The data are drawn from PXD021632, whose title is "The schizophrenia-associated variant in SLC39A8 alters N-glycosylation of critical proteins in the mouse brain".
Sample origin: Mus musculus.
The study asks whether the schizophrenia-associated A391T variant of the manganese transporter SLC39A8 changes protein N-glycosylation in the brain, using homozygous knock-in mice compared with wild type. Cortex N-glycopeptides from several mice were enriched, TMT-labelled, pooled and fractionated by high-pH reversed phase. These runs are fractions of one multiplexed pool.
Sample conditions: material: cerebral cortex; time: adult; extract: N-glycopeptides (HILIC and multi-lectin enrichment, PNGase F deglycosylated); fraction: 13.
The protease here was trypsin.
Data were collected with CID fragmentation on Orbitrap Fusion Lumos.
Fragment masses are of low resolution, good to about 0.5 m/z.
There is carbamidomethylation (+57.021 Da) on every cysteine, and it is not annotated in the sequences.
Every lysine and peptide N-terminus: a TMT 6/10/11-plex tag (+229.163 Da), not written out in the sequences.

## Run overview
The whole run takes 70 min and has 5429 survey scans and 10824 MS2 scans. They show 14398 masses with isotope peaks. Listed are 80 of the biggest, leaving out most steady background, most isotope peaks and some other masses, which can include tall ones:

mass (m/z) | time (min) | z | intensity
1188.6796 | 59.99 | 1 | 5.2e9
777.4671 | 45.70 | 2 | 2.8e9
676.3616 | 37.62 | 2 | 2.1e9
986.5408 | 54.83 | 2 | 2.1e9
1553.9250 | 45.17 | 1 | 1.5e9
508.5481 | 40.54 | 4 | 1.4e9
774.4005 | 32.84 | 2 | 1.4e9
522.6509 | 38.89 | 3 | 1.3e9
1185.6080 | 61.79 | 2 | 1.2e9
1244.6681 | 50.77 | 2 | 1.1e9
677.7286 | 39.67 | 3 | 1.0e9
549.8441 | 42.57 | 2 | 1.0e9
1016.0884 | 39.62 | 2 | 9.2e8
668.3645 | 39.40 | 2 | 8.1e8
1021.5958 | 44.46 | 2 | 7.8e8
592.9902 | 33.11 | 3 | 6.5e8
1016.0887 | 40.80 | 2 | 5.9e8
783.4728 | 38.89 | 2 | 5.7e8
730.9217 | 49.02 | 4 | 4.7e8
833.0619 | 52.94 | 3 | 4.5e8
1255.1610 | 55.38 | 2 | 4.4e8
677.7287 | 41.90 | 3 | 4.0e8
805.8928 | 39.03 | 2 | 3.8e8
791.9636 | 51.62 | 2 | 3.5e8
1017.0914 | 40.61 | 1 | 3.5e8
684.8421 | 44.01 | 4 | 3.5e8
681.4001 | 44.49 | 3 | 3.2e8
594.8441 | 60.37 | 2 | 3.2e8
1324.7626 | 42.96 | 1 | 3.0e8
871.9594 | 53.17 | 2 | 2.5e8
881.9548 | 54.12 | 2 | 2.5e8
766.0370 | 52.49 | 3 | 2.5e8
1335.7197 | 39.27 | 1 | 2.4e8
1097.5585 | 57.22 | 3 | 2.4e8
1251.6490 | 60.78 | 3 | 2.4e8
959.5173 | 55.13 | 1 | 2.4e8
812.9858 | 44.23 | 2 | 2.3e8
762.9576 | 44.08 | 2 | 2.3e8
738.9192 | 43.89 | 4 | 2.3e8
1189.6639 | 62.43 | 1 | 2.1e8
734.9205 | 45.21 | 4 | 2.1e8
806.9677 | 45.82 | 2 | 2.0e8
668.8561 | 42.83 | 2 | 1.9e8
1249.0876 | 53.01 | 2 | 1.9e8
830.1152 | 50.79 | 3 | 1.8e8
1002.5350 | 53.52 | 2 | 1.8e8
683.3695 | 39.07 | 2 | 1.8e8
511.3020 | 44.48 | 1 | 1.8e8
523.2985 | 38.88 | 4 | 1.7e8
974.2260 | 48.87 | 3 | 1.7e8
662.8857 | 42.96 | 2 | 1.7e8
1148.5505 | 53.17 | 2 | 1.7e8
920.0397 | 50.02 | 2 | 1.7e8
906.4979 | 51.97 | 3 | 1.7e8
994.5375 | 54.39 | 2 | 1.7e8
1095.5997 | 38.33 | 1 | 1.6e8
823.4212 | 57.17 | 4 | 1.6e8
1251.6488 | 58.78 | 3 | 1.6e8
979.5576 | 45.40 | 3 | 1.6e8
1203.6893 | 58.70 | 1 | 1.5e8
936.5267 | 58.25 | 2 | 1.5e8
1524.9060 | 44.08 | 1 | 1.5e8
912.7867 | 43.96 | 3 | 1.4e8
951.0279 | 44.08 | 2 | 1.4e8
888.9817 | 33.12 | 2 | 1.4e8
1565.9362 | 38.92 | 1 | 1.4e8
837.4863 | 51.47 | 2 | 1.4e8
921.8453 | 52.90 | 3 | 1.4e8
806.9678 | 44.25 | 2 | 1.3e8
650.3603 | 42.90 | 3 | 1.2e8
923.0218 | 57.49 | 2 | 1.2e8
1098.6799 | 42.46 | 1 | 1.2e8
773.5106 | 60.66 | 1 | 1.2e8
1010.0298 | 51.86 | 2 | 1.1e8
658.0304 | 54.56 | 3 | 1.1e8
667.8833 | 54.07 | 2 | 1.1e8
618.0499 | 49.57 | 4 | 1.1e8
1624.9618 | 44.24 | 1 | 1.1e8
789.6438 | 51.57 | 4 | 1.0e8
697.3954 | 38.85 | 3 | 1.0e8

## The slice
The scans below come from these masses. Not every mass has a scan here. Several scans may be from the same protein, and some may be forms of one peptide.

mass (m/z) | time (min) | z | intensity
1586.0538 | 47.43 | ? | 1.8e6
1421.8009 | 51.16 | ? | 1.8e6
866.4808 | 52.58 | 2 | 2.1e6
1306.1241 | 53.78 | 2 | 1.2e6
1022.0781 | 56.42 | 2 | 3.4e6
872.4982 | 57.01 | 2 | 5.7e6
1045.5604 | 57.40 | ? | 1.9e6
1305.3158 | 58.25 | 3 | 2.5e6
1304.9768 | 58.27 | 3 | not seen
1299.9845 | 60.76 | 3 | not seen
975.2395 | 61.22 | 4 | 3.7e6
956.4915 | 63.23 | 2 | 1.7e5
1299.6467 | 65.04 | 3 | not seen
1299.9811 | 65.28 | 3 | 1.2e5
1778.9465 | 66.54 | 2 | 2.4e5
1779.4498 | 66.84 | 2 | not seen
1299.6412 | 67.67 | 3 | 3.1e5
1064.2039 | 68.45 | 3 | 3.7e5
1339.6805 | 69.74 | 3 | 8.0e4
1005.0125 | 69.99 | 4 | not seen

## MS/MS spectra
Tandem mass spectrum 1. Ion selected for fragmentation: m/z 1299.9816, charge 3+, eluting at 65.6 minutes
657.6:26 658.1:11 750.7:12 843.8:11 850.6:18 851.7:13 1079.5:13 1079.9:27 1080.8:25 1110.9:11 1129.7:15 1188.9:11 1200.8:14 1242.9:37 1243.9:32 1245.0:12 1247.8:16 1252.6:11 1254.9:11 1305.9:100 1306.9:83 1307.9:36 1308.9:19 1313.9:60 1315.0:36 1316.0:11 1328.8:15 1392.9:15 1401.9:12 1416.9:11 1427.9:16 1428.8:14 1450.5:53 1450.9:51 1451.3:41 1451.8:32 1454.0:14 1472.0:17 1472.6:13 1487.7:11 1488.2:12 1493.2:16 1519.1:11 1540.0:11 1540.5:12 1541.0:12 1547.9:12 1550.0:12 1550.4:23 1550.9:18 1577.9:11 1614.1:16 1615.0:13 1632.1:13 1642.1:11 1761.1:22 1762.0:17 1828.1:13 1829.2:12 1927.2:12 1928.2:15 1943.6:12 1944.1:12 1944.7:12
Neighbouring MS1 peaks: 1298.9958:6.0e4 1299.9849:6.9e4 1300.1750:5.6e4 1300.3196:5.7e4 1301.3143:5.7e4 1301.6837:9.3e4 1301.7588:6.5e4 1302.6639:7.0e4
Candidate sequences:
- QSIVN(+0.98)ATANLGQSVTLVCDADGFPEPTMSWTK selected as M+1: 0.55
- QSIVN(+0.98)ATANLGQ(+0.98)SVTLVCDADGFPEPTMSWTK: 0.05
- another sequence or form: 0.40
A deamidated peptide is hard to tell from a heavier isotope of the unmodified one.
Source protein: Neural cell adhesion molecule 1 (Ncam1, P13595), if the peptide is right
Assigned peaks (top candidate): {"657.6": "b4", "750.7": "y4", "843.8": "b6", "1079.9": "y7", "1129.7": "b9", "1242.9": "b10", "1243.9": "b10 M+1", "1305.9": "y9", "1306.9": "y9 M+1", "1427.9": "b12", "1428.8": "b12 M+1", "1519.1": "y26-H2O++", "1614.1": "b14", "1615.0": "b14 M+1", "1828.1": "b16", "1829.2": "b16 M+1", "1927.2": "b17", "1928.2": "b17 M+1"}

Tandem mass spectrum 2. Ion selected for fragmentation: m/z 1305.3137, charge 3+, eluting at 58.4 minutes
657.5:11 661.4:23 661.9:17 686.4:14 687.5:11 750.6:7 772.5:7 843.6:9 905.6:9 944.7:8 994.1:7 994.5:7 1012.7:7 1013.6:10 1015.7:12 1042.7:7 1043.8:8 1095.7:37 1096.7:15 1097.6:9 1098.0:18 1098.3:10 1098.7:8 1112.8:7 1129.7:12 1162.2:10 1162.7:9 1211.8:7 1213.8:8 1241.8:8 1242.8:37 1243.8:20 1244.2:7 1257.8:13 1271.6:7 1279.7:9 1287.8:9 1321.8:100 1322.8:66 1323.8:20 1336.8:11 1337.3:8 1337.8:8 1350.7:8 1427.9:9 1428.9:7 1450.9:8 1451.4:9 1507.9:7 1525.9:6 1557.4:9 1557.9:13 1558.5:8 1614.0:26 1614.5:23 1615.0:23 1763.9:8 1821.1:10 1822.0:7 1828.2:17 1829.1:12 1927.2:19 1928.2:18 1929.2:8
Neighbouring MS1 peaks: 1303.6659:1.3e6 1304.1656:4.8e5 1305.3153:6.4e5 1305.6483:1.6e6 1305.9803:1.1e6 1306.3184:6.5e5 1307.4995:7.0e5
Candidate sequences:
- QSIVN(+0.98)ATANLGQSVTLVCDADGFPEPTM(+15.99)SWTK selected as M+1: 0.85
- another sequence or form: 0.15
Source protein: Neural cell adhesion molecule 1 (Ncam1, P13595)
Assigned peaks: {"657.5": "b4", "661.4": "y9++", "750.6": "y4", "772.5": "b5", "843.6": "b6", "905.6": "b16-H2O++", "944.7": "b7", "994.1": "y15++", "1015.7": "b8", "1043.8": "y16++", "1095.7": "y7", "1096.7": "y7 M+1", "1112.8": "b9-NH3", "1129.7": "b9", "1242.8": "b10", "1287.8": "b23-H2O++", "1321.8": "y9", "1322.8": "y9 M+1", "1427.9": "b12", "1428.9": "b12 M+1", "1450.9": "y10-H2O", "1507.9": "y11-H2O", "1525.9": "y11", "1614.0": "b14", "1828.2": "b16", "1829.1": "b16 M+1", "1927.2": "b17", "1928.2": "b17 M+1"}

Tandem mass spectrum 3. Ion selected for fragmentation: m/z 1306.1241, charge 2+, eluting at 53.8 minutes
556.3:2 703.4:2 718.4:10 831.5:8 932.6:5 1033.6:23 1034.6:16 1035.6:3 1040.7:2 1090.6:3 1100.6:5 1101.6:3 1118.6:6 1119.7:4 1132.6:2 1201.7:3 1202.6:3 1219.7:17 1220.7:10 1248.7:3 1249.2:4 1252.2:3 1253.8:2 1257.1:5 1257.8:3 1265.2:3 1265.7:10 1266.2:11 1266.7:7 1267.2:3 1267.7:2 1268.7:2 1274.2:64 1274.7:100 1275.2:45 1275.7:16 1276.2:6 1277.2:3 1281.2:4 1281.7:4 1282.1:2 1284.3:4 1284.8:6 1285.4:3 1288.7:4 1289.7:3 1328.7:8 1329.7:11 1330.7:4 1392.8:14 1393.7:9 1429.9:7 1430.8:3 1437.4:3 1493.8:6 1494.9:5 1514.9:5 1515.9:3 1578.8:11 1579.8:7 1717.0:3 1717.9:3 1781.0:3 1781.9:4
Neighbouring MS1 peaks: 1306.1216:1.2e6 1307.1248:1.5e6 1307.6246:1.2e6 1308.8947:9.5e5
Candidate sequences:
- NNMEITWTPM(+15.99)N(+0.98)ATSAFGPNLR: 0.90
Source protein: Neurofascin (Nfasc, A0A087WPX3)
Assigned peaks: {"556.3": "y5", "703.4": "y6", "718.4": "b4", "831.5": "b5", "932.6": "b6", "1033.6": "y10", "1034.6": "y10 M+1", "1090.6": "a7", "1100.6": "b7-H2O", "1118.6": "b7", "1119.7": "b7 M+1", "1201.7": "b8-H2O", "1202.6": "b8-NH3", "1219.7": "b8", "1220.7": "b8 M+1", "1288.7": "a9", "1392.8": "y13", "1393.7": "y13 M+1", "1493.8": "y14", "1494.9": "y14 M+1", "1578.8": "b11", "1579.8": "b11 M+1", "1781.0": "y16", "1781.9": "y16 M+1"}

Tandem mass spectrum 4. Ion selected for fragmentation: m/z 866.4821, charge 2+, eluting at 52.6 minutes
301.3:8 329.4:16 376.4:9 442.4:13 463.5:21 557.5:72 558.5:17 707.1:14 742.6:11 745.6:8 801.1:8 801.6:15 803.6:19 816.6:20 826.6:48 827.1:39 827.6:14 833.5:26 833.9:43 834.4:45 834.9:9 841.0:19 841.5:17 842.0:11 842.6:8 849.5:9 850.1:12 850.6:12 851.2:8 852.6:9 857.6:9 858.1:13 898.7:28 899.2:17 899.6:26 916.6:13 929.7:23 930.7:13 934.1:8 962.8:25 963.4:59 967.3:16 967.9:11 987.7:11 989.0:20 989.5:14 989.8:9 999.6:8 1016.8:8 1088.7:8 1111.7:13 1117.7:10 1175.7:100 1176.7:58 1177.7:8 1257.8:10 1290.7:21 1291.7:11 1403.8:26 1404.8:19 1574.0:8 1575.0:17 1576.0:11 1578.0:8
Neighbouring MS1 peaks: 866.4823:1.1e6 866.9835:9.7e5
Candidate sequences:
- VLN(+0.98)STAISLQWNR: 0.99
Source protein: Neurofascin (Nfasc, A0A087WPX3)
Assigned peaks: {"301.3": "a1", "329.4": "b1", "442.4": "b2", "557.5": "b3", "558.5": "b3 M+1", "745.6": "b5", "803.6": "y6", "816.6": "b6", "857.6": "precursor-H2O++", "898.7": "y7-H2O", "916.6": "y7", "929.7": "b7", "930.7": "b7 M+1", "987.7": "y8", "999.6": "b8-NH3", "1016.8": "b8", "1088.7": "y9", "1111.7": "b9-H2O", "1175.7": "y10", "1176.7": "y10 M+1", "1257.8": "b10", "1290.7": "y11", "1291.7": "y11 M+1", "1403.8": "y12", "1404.8": "y12 M+1"}

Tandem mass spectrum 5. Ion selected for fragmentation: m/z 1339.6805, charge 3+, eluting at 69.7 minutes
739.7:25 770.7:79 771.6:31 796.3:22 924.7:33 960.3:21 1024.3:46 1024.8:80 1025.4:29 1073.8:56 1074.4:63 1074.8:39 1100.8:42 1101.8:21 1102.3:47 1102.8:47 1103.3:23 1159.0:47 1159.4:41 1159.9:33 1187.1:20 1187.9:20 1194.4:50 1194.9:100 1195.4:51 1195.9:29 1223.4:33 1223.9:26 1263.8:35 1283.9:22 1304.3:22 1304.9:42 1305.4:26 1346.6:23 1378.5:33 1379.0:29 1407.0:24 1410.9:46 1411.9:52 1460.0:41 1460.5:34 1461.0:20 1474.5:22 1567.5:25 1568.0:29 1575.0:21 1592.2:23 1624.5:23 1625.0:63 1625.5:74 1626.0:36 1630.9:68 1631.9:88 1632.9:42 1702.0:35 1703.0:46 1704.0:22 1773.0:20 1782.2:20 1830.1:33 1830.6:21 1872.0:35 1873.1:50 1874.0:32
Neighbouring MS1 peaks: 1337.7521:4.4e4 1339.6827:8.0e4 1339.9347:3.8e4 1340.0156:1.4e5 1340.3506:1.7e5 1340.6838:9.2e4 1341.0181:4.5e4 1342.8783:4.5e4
Candidate sequences:
- FDKEEEAVAIANAAEVGLAGYFYSQDPAQIWR: 0.90
Source protein: Succinate-semialdehyde dehydrogenase, mitochondrial (Aldh5a1, Q8BWF0)
Assigned peaks: {"739.7": "b9++", "770.7": "y6", "771.6": "y6 M+1", "796.3": "b10++", "1024.3": "b15++", "1073.8": "b16++", "1100.8": "y9", "1101.8": "y9 M+1", "1102.3": "b17++", "1159.0": "b18++", "1194.4": "b19++", "1263.8": "y10", "1304.3": "b21++", "1379.0": "a8", "1407.0": "b8", "1410.9": "y11", "1624.5": "b26++", "1630.9": "y13", "1702.0": "y14", "1703.0": "y14 M+1", "1872.0": "y16", "1873.1": "y16 M+1"}

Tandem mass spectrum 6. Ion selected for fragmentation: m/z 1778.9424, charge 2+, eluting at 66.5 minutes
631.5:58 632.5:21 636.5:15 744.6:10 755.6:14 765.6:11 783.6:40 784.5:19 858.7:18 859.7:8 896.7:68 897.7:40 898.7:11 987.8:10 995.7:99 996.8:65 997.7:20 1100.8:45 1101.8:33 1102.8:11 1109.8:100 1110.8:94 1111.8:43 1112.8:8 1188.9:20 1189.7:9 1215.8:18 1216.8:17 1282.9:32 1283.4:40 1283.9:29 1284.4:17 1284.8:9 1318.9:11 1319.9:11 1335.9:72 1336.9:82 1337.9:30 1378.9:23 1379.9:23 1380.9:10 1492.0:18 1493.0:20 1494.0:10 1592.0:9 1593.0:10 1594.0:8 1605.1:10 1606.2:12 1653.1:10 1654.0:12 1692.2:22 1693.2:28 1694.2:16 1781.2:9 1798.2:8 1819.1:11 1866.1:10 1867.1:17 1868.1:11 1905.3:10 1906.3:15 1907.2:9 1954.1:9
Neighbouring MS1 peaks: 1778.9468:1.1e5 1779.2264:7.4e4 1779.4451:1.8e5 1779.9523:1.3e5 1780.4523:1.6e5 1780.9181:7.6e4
Candidate sequences:
- VYGSFLVNPEPGYNVSLLYDLENLPASK: 0.99
Source protein: Actin-related protein 2/3 complex subunit 2 (Arpc2, Q9CVB6)
Assigned peaks: {"631.5": "y4", "632.5": "y4 M+1", "636.5": "b4", "744.6": "y5", "755.6": "a5", "765.6": "b5-H2O", "783.6": "b5", "784.5": "b5 M+1", "858.7": "y6", "859.7": "y6 M+1", "896.7": "b6", "897.7": "b6 M+1", "987.8": "y7", "995.7": "b7", "996.8": "b7 M+1", "1100.8": "y8", "1101.8": "y8 M+1", "1109.8": "b8", "1188.9": "b9-H2O", "1215.8": "y9", "1216.8": "y9 M+1", "1318.9": "b10-NH3", "1319.9": "b10-NH3 M+1", "1335.9": "b10", "1378.9": "y10", "1379.9": "y10 M+1", "1492.0": "y11", "1493.0": "y11 M+1", "1605.1": "y12", "1606.2": "y27-H2O++", "1653.1": "b13", "1654.0": "b13 M+1", "1692.2": "y13", "1693.2": "y13 M+1", "1866.1": "b15", "1905.3": "y15"}

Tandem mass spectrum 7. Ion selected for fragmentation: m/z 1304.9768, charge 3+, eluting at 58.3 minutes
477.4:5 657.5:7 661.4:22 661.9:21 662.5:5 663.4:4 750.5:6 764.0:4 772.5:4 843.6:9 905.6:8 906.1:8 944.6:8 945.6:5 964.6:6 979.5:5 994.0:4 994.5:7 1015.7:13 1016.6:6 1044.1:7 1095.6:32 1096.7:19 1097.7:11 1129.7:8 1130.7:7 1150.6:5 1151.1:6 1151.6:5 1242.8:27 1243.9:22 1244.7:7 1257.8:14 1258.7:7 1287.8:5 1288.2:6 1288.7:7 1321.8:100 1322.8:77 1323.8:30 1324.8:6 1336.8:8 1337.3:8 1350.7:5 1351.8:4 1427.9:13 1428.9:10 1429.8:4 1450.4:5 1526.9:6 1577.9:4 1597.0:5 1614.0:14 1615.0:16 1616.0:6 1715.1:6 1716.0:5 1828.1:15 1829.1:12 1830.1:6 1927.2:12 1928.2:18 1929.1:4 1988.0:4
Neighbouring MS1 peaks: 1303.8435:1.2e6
Candidate sequences:
- QSIVN(+0.98)ATANLGQSVTLVCDADGFPEPTM(+15.99)SWTK: 0.85
- Q(+0.98)SIVNATANLGQSVTLVCDADGFPEPTM(+15.99)SWTK: 0.10
These differ only in where the modification sits.
Source protein: Neural cell adhesion molecule 1 (Ncam1, P13595)
Assigned peaks (top candidate): {"477.4": "y2", "657.5": "b4", "661.4": "y9++", "750.5": "y4", "772.5": "b5", "843.6": "b6", "905.6": "b16-H2O++", "944.6": "b7", "945.6": "b7 M+1", "994.0": "y15++", "1015.7": "b8", "1016.6": "b8 M+1", "1095.6": "y7", "1096.7": "y7 M+1", "1129.7": "b9", "1130.7": "b9 M+1", "1150.6": "y18++", "1242.8": "b10", "1287.8": "b23-H2O++", "1321.8": "y9", "1322.8": "y9 M+1", "1427.9": "b12", "1428.9": "b12 M+1", "1526.9": "y26-H2O++", "1597.0": "b14-NH3", "1614.0": "b14", "1615.0": "b14 M+1", "1715.1": "b15", "1716.0": "b15 M+1", "1828.1": "b16", "1829.1": "b16 M+1", "1927.2": "b17"}

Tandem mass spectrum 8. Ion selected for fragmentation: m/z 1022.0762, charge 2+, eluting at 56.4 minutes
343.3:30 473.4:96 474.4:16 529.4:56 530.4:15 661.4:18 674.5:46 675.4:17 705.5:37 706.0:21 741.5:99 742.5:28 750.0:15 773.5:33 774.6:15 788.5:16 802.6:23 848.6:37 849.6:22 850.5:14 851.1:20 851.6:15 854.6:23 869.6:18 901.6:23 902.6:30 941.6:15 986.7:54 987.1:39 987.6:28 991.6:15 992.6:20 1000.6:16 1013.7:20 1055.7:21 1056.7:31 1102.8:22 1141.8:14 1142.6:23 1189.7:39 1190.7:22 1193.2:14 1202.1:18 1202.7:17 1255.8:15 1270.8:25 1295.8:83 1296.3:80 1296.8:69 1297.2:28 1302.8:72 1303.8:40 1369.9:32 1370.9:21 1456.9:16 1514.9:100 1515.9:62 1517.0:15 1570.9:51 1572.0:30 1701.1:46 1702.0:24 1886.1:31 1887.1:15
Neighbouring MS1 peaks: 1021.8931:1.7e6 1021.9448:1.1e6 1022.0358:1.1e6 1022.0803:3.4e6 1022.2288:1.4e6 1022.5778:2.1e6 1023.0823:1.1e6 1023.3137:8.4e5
Candidate sequences:
- IWPN(+0.98)ISSLEVSNPK: 0.98
Source protein: Isoform 1D of Netrin-G1 (Ntng1, Q8R4G0-4) (or a close relative)
Assigned peaks: {"343.3": "b1", "473.4": "y2", "474.4": "y2 M+1", "529.4": "b2", "530.4": "b2 M+1", "674.5": "y4", "675.4": "y4 M+1", "741.5": "b4", "742.5": "b4 M+1", "773.5": "y5", "774.6": "y5 M+1", "851.1": "y13++", "854.6": "b5", "902.6": "y6", "941.6": "b6", "1000.6": "a7", "1102.8": "y8", "1141.8": "b8", "1189.7": "y9", "1190.7": "y9 M+1", "1270.8": "b9", "1302.8": "y10", "1303.8": "y10 M+1", "1369.9": "b10", "1370.9": "b10 M+1", "1456.9": "b11", "1514.9": "y12", "1515.9": "y12 M+1", "1570.9": "b12", "1572.0": "b12 M+1", "1701.1": "y13", "1702.0": "y13 M+1"}

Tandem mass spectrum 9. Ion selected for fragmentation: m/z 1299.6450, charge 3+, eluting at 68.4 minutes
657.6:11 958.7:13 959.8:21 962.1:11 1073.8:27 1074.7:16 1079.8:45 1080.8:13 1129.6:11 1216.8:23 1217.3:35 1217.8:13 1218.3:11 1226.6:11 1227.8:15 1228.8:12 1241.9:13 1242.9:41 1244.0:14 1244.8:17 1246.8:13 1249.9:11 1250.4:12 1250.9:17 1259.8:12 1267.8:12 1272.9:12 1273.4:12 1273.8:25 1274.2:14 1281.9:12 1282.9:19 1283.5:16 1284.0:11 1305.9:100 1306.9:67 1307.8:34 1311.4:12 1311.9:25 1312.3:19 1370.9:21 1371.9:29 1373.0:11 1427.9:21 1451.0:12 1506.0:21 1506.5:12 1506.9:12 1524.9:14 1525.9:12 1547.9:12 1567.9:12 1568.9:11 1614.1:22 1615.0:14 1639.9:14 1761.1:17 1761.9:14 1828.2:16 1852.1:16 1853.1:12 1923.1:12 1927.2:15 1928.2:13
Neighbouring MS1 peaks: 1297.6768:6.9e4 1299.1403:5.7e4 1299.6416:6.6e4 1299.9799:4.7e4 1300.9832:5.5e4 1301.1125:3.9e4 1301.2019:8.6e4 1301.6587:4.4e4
Candidate sequences:
- QSIVNATAN(+0.98)LGQSVTLVCDADGFPEPTMSWTK: 0.25
- QSIVN(+0.98)ATANLGQSVTLVCDADGFPEPTMSWTK: 0.20
- another sequence or form: 0.55
These differ only in where the modification sits.
Source protein: Neural cell adhesion molecule 1 (Ncam1, P13595), if the peptide is right
Assigned peaks (top candidate): {"657.6": "b4", "1079.8": "y7", "1080.8": "y7 M+1", "1242.9": "b10", "1244.0": "b10 M+1", "1281.9": "b11-H2O", "1305.9": "y9", "1306.9": "y9 M+1", "1427.9": "b12", "1614.1": "b14", "1615.0": "b14 M+1", "1828.2": "b16", "1927.2": "b17", "1928.2": "b17 M+1"}

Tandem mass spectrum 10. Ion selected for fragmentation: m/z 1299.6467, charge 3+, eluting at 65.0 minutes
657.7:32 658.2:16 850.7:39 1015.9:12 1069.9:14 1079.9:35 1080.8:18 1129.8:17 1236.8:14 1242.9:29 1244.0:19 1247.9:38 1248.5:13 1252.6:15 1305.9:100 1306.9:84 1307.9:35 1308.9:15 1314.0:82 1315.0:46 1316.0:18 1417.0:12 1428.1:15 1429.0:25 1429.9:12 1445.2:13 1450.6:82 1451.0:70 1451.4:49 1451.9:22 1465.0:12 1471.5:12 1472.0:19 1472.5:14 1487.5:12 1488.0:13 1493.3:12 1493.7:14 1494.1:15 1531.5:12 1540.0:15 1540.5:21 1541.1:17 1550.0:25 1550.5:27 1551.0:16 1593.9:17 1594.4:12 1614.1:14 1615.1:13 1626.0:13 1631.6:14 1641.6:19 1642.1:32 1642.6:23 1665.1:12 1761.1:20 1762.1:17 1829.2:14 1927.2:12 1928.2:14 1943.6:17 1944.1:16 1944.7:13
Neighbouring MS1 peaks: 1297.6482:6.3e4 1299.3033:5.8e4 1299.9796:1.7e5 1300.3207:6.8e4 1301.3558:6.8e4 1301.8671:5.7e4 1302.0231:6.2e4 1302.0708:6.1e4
Candidate sequences:
- QSIVN(+0.98)ATANLGQSVTLVCDADGFPEPTMSWTK: 0.25
- QSIVNATAN(+0.98)LGQSVTLVCDADGFPEPTMSWTK: 0.15
- Q(+0.98)SIVNATANLGQSVTLVCDADGFPEPTMSWTK: 0.10
- another sequence or form: 0.50
These differ only in where the modification sits.
Source protein: Neural cell adhesion molecule 1 (Ncam1, P13595), if the peptide is right
Assigned peaks (top candidate): {"657.7": "b4", "1015.9": "b8", "1079.9": "y7", "1080.8": "y7 M+1", "1129.8": "b9", "1242.9": "b10", "1244.0": "b10 M+1", "1305.9": "y9", "1306.9": "y9 M+1", "1428.1": "b12", "1614.1": "b14", "1615.1": "b14 M+1", "1927.2": "b17", "1928.2": "b17 M+1"}

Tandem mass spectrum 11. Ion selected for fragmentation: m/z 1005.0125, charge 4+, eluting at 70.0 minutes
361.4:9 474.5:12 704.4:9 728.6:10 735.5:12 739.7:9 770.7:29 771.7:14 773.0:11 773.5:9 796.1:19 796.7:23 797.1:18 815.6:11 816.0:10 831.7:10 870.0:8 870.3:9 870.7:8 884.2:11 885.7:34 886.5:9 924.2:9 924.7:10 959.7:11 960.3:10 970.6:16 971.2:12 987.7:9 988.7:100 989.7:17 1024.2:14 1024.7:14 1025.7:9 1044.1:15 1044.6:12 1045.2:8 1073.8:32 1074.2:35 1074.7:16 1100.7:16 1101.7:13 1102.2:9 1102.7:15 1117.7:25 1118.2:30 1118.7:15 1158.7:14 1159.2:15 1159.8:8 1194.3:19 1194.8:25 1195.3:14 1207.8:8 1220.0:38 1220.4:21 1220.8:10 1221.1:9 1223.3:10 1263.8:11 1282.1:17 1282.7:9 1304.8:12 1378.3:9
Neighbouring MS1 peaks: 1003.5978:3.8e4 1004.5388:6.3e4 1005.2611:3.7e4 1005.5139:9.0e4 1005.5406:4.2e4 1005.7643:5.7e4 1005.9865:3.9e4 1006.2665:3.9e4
The same neutral mass as scan 5, at another charge and at about the same time. Recurring here: that scan's b15++, b16++, b17++, b18++, b19++, y6, y9 and y10.
Candidate sequences:
- FDKEEEAVAIANAAEVGLAGYFYSQDPAQIWR: 0.99
Source protein: Succinate-semialdehyde dehydrogenase, mitochondrial (Aldh5a1, Q8BWF0)
Assigned peaks: {"361.4": "y2", "474.5": "y3", "704.4": "b8++", "739.7": "b9++", "770.7": "y6", "771.7": "y6 M+1", "796.1": "b10++", "831.7": "b3-H2O or b11++", "885.7": "y7", "886.5": "y7 M+1", "924.2": "b13++", "959.7": "b14++", "1024.2": "b15++", "1073.8": "b16++", "1100.7": "y9", "1101.7": "y9 M+1", "1102.2": "b17++", "1158.7": "b18++", "1194.3": "b19++", "1263.8": "y10"}

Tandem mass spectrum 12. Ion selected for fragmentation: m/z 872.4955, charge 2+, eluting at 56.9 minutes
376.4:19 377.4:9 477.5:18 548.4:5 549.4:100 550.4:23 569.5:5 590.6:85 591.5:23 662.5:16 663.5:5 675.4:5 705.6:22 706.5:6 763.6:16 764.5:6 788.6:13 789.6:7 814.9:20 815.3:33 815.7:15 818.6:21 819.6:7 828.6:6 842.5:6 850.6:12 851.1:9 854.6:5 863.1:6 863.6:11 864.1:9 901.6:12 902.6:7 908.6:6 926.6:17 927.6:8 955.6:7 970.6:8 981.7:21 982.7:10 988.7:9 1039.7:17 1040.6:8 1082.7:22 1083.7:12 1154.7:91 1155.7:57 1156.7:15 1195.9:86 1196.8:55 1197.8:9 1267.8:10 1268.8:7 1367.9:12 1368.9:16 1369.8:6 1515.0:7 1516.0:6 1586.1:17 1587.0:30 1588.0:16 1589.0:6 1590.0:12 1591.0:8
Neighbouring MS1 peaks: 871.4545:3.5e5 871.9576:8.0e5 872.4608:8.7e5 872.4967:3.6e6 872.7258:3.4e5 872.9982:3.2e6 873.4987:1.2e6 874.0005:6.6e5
Candidate sequences:
- FGN(+0.98)LTYLN(+0.98)LTK: 0.98
Source protein: Protein ELFN1 (Elfn1, Q8C8T7)
Assigned peaks: {"376.4": "y1", "377.4": "b1", "477.5": "y2", "549.4": "b3", "550.4": "b3 M+1", "590.6": "y3", "591.5": "y3 M+1", "662.5": "b4", "663.5": "b4 M+1", "675.4": "y10-H2O++", "705.6": "y4", "706.5": "y4 M+1", "763.6": "b5", "764.5": "b5 M+1", "818.6": "y5", "819.6": "y5 M+1", "863.6": "precursor-H2O++", "908.6": "b6-H2O", "926.6": "b6", "927.6": "b6 M+1", "981.7": "y6", "982.7": "y6 M+1", "1039.7": "b7", "1040.6": "b7 M+1", "1082.7": "y7", "1083.7": "y7 M+1", "1154.7": "b8", "1155.7": "b8 M+1", "1195.9": "y8", "1196.8": "y8 M+1", "1267.8": "b9", "1268.8": "b9 M+1", "1367.9": "y10", "1368.9": "b10", "1369.8": "b10 M+1"}

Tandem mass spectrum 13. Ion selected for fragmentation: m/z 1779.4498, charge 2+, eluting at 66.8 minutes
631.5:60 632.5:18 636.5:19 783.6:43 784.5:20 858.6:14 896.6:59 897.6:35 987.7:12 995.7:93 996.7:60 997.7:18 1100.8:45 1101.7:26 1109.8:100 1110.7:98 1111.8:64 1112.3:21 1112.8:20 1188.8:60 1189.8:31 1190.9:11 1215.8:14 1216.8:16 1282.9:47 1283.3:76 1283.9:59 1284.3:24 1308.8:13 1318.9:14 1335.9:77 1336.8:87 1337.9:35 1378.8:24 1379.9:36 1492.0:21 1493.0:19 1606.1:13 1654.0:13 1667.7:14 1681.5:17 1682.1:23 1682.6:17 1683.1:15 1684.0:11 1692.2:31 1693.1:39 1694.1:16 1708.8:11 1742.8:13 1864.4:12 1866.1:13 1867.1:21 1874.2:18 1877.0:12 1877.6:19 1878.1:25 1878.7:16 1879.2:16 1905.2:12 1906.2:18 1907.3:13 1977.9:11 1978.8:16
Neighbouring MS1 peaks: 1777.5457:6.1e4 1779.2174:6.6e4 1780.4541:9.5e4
Candidate sequences:
- VYGSFLVNPEPGYNVSLLYDLENLPASK selected as M+1: 0.95
Source protein: Actin-related protein 2/3 complex subunit 2 (Arpc2, Q9CVB6)
Assigned peaks: {"631.5": "y4", "632.5": "y4 M+1", "636.5": "b4", "783.6": "b5", "784.5": "b5 M+1", "858.6": "y6", "896.6": "b6", "897.6": "b6 M+1", "987.7": "y7", "995.7": "b7", "996.7": "b7 M+1", "1100.8": "y8", "1101.7": "y8 M+1", "1109.8": "b8", "1188.8": "b9-H2O", "1189.8": "b9-H2O M+1", "1215.8": "y9", "1318.9": "b10-NH3", "1335.9": "b10", "1378.8": "y10", "1492.0": "y11", "1493.0": "y11 M+1", "1606.1": "y27-H2O++", "1692.2": "y13", "1693.1": "y13 M+1", "1866.1": "b15", "1905.2": "y15", "1906.2": "y15 M+1"}

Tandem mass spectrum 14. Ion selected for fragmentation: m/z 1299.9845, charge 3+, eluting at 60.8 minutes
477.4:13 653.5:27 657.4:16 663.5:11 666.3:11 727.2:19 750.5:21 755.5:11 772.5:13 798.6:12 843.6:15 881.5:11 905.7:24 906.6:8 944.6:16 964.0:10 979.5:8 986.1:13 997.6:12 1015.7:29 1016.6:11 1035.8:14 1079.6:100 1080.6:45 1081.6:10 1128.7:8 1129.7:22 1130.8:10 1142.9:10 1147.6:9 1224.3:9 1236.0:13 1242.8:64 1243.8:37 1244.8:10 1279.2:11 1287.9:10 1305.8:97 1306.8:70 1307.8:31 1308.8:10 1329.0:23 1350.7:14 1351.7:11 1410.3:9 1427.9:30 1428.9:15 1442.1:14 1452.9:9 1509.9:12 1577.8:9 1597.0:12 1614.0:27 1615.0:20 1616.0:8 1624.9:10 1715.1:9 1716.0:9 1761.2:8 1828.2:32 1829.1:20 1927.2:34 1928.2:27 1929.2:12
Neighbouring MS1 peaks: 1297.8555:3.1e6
Candidate sequences:
- QSIVN(+0.98)ATANLGQSVTLVCDADGFPEPTMSWTK selected as M+1: 0.85
- another sequence or form: 0.15
Source protein: Neural cell adhesion molecule 1 (Ncam1, P13595)
Assigned peaks: {"477.4": "y2", "653.5": "y9++", "657.4": "b4", "663.5": "y3", "727.2": "y10++", "750.5": "y4", "755.5": "b5-NH3 or y11++", "772.5": "b5", "843.6": "b6", "881.5": "y5", "905.7": "b16-H2O++", "944.6": "b7", "986.1": "y15++", "997.6": "b8-H2O", "1015.7": "b8", "1016.6": "b8 M+1", "1035.8": "y16++", "1079.6": "y7", "1080.6": "y7 M+1", "1129.7": "b9", "1130.8": "b9 M+1", "1142.9": "y18++", "1236.0": "y20++", "1242.8": "b10", "1243.8": "b10 M+1", "1305.8": "y9", "1306.8": "y9 M+1", "1427.9": "b12", "1428.9": "b12 M+1", "1442.1": "y24++", "1452.9": "y10", "1509.9": "y11", "1597.0": "b14-NH3", "1614.0": "b14", "1615.0": "b14 M+1", "1624.9": "y12", "1715.1": "b15", "1716.0": "b15 M+1", "1828.2": "b16", "1829.1": "b16 M+1", "1927.2": "b17", "1928.2": "b17 M+1"}

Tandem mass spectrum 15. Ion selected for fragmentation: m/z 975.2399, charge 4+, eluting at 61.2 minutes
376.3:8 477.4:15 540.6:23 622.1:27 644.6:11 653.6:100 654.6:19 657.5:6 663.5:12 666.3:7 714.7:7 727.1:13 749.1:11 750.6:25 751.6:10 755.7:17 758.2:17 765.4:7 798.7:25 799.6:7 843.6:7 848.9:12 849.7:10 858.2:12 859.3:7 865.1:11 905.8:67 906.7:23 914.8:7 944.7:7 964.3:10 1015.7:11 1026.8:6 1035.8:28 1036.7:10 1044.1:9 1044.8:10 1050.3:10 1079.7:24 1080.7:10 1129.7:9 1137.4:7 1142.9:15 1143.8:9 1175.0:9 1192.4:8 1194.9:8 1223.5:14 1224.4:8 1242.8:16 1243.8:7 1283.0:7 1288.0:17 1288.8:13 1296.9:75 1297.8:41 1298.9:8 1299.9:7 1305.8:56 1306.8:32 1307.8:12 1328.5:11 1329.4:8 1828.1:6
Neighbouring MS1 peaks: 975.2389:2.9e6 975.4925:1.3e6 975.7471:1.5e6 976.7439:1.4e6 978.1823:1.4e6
Candidate sequences:
- QSIVN(+0.98)ATANLGQSVTLVCDADGFPEPTMSWTK selected as M+1: 0.85
- another sequence or form: 0.15
Source protein: Neural cell adhesion molecule 1 (Ncam1, P13595)
Assigned peaks: {"376.3": "y1", "477.4": "y2", "622.1": "b10++", "653.6": "y9++", "657.5": "b4", "663.5": "y3", "714.7": "b12++", "727.1": "y10++", "750.6": "y4", "751.6": "y4 M+1", "755.7": "y11++", "758.2": "b13++", "843.6": "b6", "858.2": "b15++", "905.8": "b16-H2O++", "914.8": "b16++", "944.7": "b7", "964.3": "b17++", "1015.7": "b8", "1026.8": "y16-H2O++", "1035.8": "y16++", "1044.1": "b18++", "1079.7": "y7", "1080.7": "y7 M+1", "1129.7": "b9", "1137.4": "b20++", "1142.9": "y18++", "1192.4": "y19++", "1194.9": "b21++", "1223.5": "b22++", "1242.8": "b10", "1243.8": "b10 M+1", "1288.0": "b23-H2O++", "1296.9": "b23++", "1305.8": "y9", "1306.8": "y9 M+1", "1328.5": "y22++", "1828.1": "b16"}

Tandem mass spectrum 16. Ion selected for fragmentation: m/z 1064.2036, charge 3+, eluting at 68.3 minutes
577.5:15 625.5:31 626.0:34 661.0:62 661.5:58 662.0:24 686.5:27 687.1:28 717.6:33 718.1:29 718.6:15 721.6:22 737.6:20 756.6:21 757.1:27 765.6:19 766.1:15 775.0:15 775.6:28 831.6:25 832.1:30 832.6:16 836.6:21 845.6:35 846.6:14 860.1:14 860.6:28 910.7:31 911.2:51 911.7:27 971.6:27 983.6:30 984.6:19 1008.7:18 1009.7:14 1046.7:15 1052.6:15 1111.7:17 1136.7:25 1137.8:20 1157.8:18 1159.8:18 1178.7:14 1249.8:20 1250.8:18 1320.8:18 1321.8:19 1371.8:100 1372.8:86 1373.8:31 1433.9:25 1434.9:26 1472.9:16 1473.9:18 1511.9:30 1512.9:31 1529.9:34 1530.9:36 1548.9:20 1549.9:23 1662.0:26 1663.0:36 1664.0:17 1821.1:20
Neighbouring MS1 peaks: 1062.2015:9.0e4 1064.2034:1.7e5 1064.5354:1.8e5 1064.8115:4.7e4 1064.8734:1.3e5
Candidate sequences:
- NN(+0.98)SWLYQLALDIGTPYQFN(+0.98)GSGSGK: 0.65
- N(+0.98)NSWLYQLALDIGTPYQFN(+0.98)GSGSGK: 0.25
These differ only in where the modification sits.
Source protein: Voltage-gated delayed rectifier potassium channel KCNH1 (Kcnh1, Q60603)
Assigned peaks (top candidate): {"577.5": "y4", "625.5": "b8++", "661.0": "b9++", "686.5": "y11++", "717.6": "b10++", "721.6": "y6", "765.6": "y13++", "831.6": "b12++", "836.6": "y7", "845.6": "b5", "846.6": "b5 M+1", "860.1": "b13++", "910.7": "b14++", "971.6": "y17++", "983.6": "y8", "984.6": "y8 M+1", "1008.7": "b6", "1009.7": "b6 M+1", "1111.7": "y9", "1136.7": "b7", "1137.8": "b7 M+1", "1249.8": "b8", "1250.8": "b8 M+1", "1320.8": "b9", "1371.8": "y11", "1372.8": "y11 M+1", "1433.9": "b10", "1434.9": "b10 M+1", "1472.9": "y12", "1473.9": "y12 M+1", "1529.9": "y13", "1530.9": "b11-H2O", "1548.9": "b11", "1549.9": "b11 M+1", "1662.0": "b12"}

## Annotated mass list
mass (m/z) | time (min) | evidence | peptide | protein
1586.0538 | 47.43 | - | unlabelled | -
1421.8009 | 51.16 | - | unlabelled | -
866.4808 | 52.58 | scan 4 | VLN(+0.98)STAISLQWNR | Nfasc
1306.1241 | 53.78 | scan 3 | NNMEITWTPM(+15.99)N(+0.98)ATSAFGPNLR | Nfasc
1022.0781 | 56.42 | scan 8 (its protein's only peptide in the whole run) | IWPN(+0.98)ISSLEVSNPK | Ntng1 (or a close relative) (rests on one peptide)
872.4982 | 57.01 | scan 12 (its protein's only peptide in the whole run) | FGN(+0.98)LTYLN(+0.98)LTK | Elfn1 (rests on one peptide)
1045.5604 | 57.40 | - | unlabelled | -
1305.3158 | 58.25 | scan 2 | QSIVN(+0.98)ATANLGQSVTLVCDADGFPEPTM(+15.99)SWTK selected as M+1 | Ncam1
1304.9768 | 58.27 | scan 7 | QSIVN(+0.98)ATANLGQSVTLVCDADGFPEPTM(+15.99)SWTK (site uncertain) | Ncam1
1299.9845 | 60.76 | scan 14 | QSIVN(+0.98)ATANLGQSVTLVCDADGFPEPTMSWTK selected as M+1 | Ncam1
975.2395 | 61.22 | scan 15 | QSIVN(+0.98)ATANLGQSVTLVCDADGFPEPTMSWTK selected as M+1 | Ncam1
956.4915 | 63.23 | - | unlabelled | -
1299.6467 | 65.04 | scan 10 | QSIVN(+0.98)ATANLGQSVTLVCDADGFPEPTMSWTK (only a guess) | Ncam1, if the peptide is right
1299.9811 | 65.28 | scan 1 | QSIVN(+0.98)ATANLGQSVTLVCDADGFPEPTMSWTK selected as M+1 (uncertain) | Ncam1, if the peptide is right
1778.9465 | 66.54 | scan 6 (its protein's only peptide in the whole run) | VYGSFLVNPEPGYNVSLLYDLENLPASK | Arpc2 (rests on one peptide)
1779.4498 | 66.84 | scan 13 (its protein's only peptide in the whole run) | VYGSFLVNPEPGYNVSLLYDLENLPASK selected as M+1 | Arpc2 (rests on one peptide)
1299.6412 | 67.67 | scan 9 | QSIVNATAN(+0.98)LGQSVTLVCDADGFPEPTMSWTK (only a guess) | Ncam1, if the peptide is right
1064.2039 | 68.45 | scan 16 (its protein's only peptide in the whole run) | NN(+0.98)SWLYQLALDIGTPYQFN(+0.98)GSGSGK (site uncertain) | Kcnh1 (rests on one peptide)
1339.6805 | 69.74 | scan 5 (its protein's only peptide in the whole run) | FDKEEEAVAIANAAEVGLAGYFYSQDPAQIWR | Aldh5a1 (rests on one peptide)
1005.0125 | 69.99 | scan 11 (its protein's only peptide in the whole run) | FDKEEEAVAIANAAEVGLAGYFYSQDPAQIWR | Aldh5a1 (rests on one peptide)

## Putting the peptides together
- Scans 3 and 4: 2 peptides of Neurofascin (Nfasc, A0A087WPX3). These scans cover residues 742-762 and 836-848 of its 1347 residues.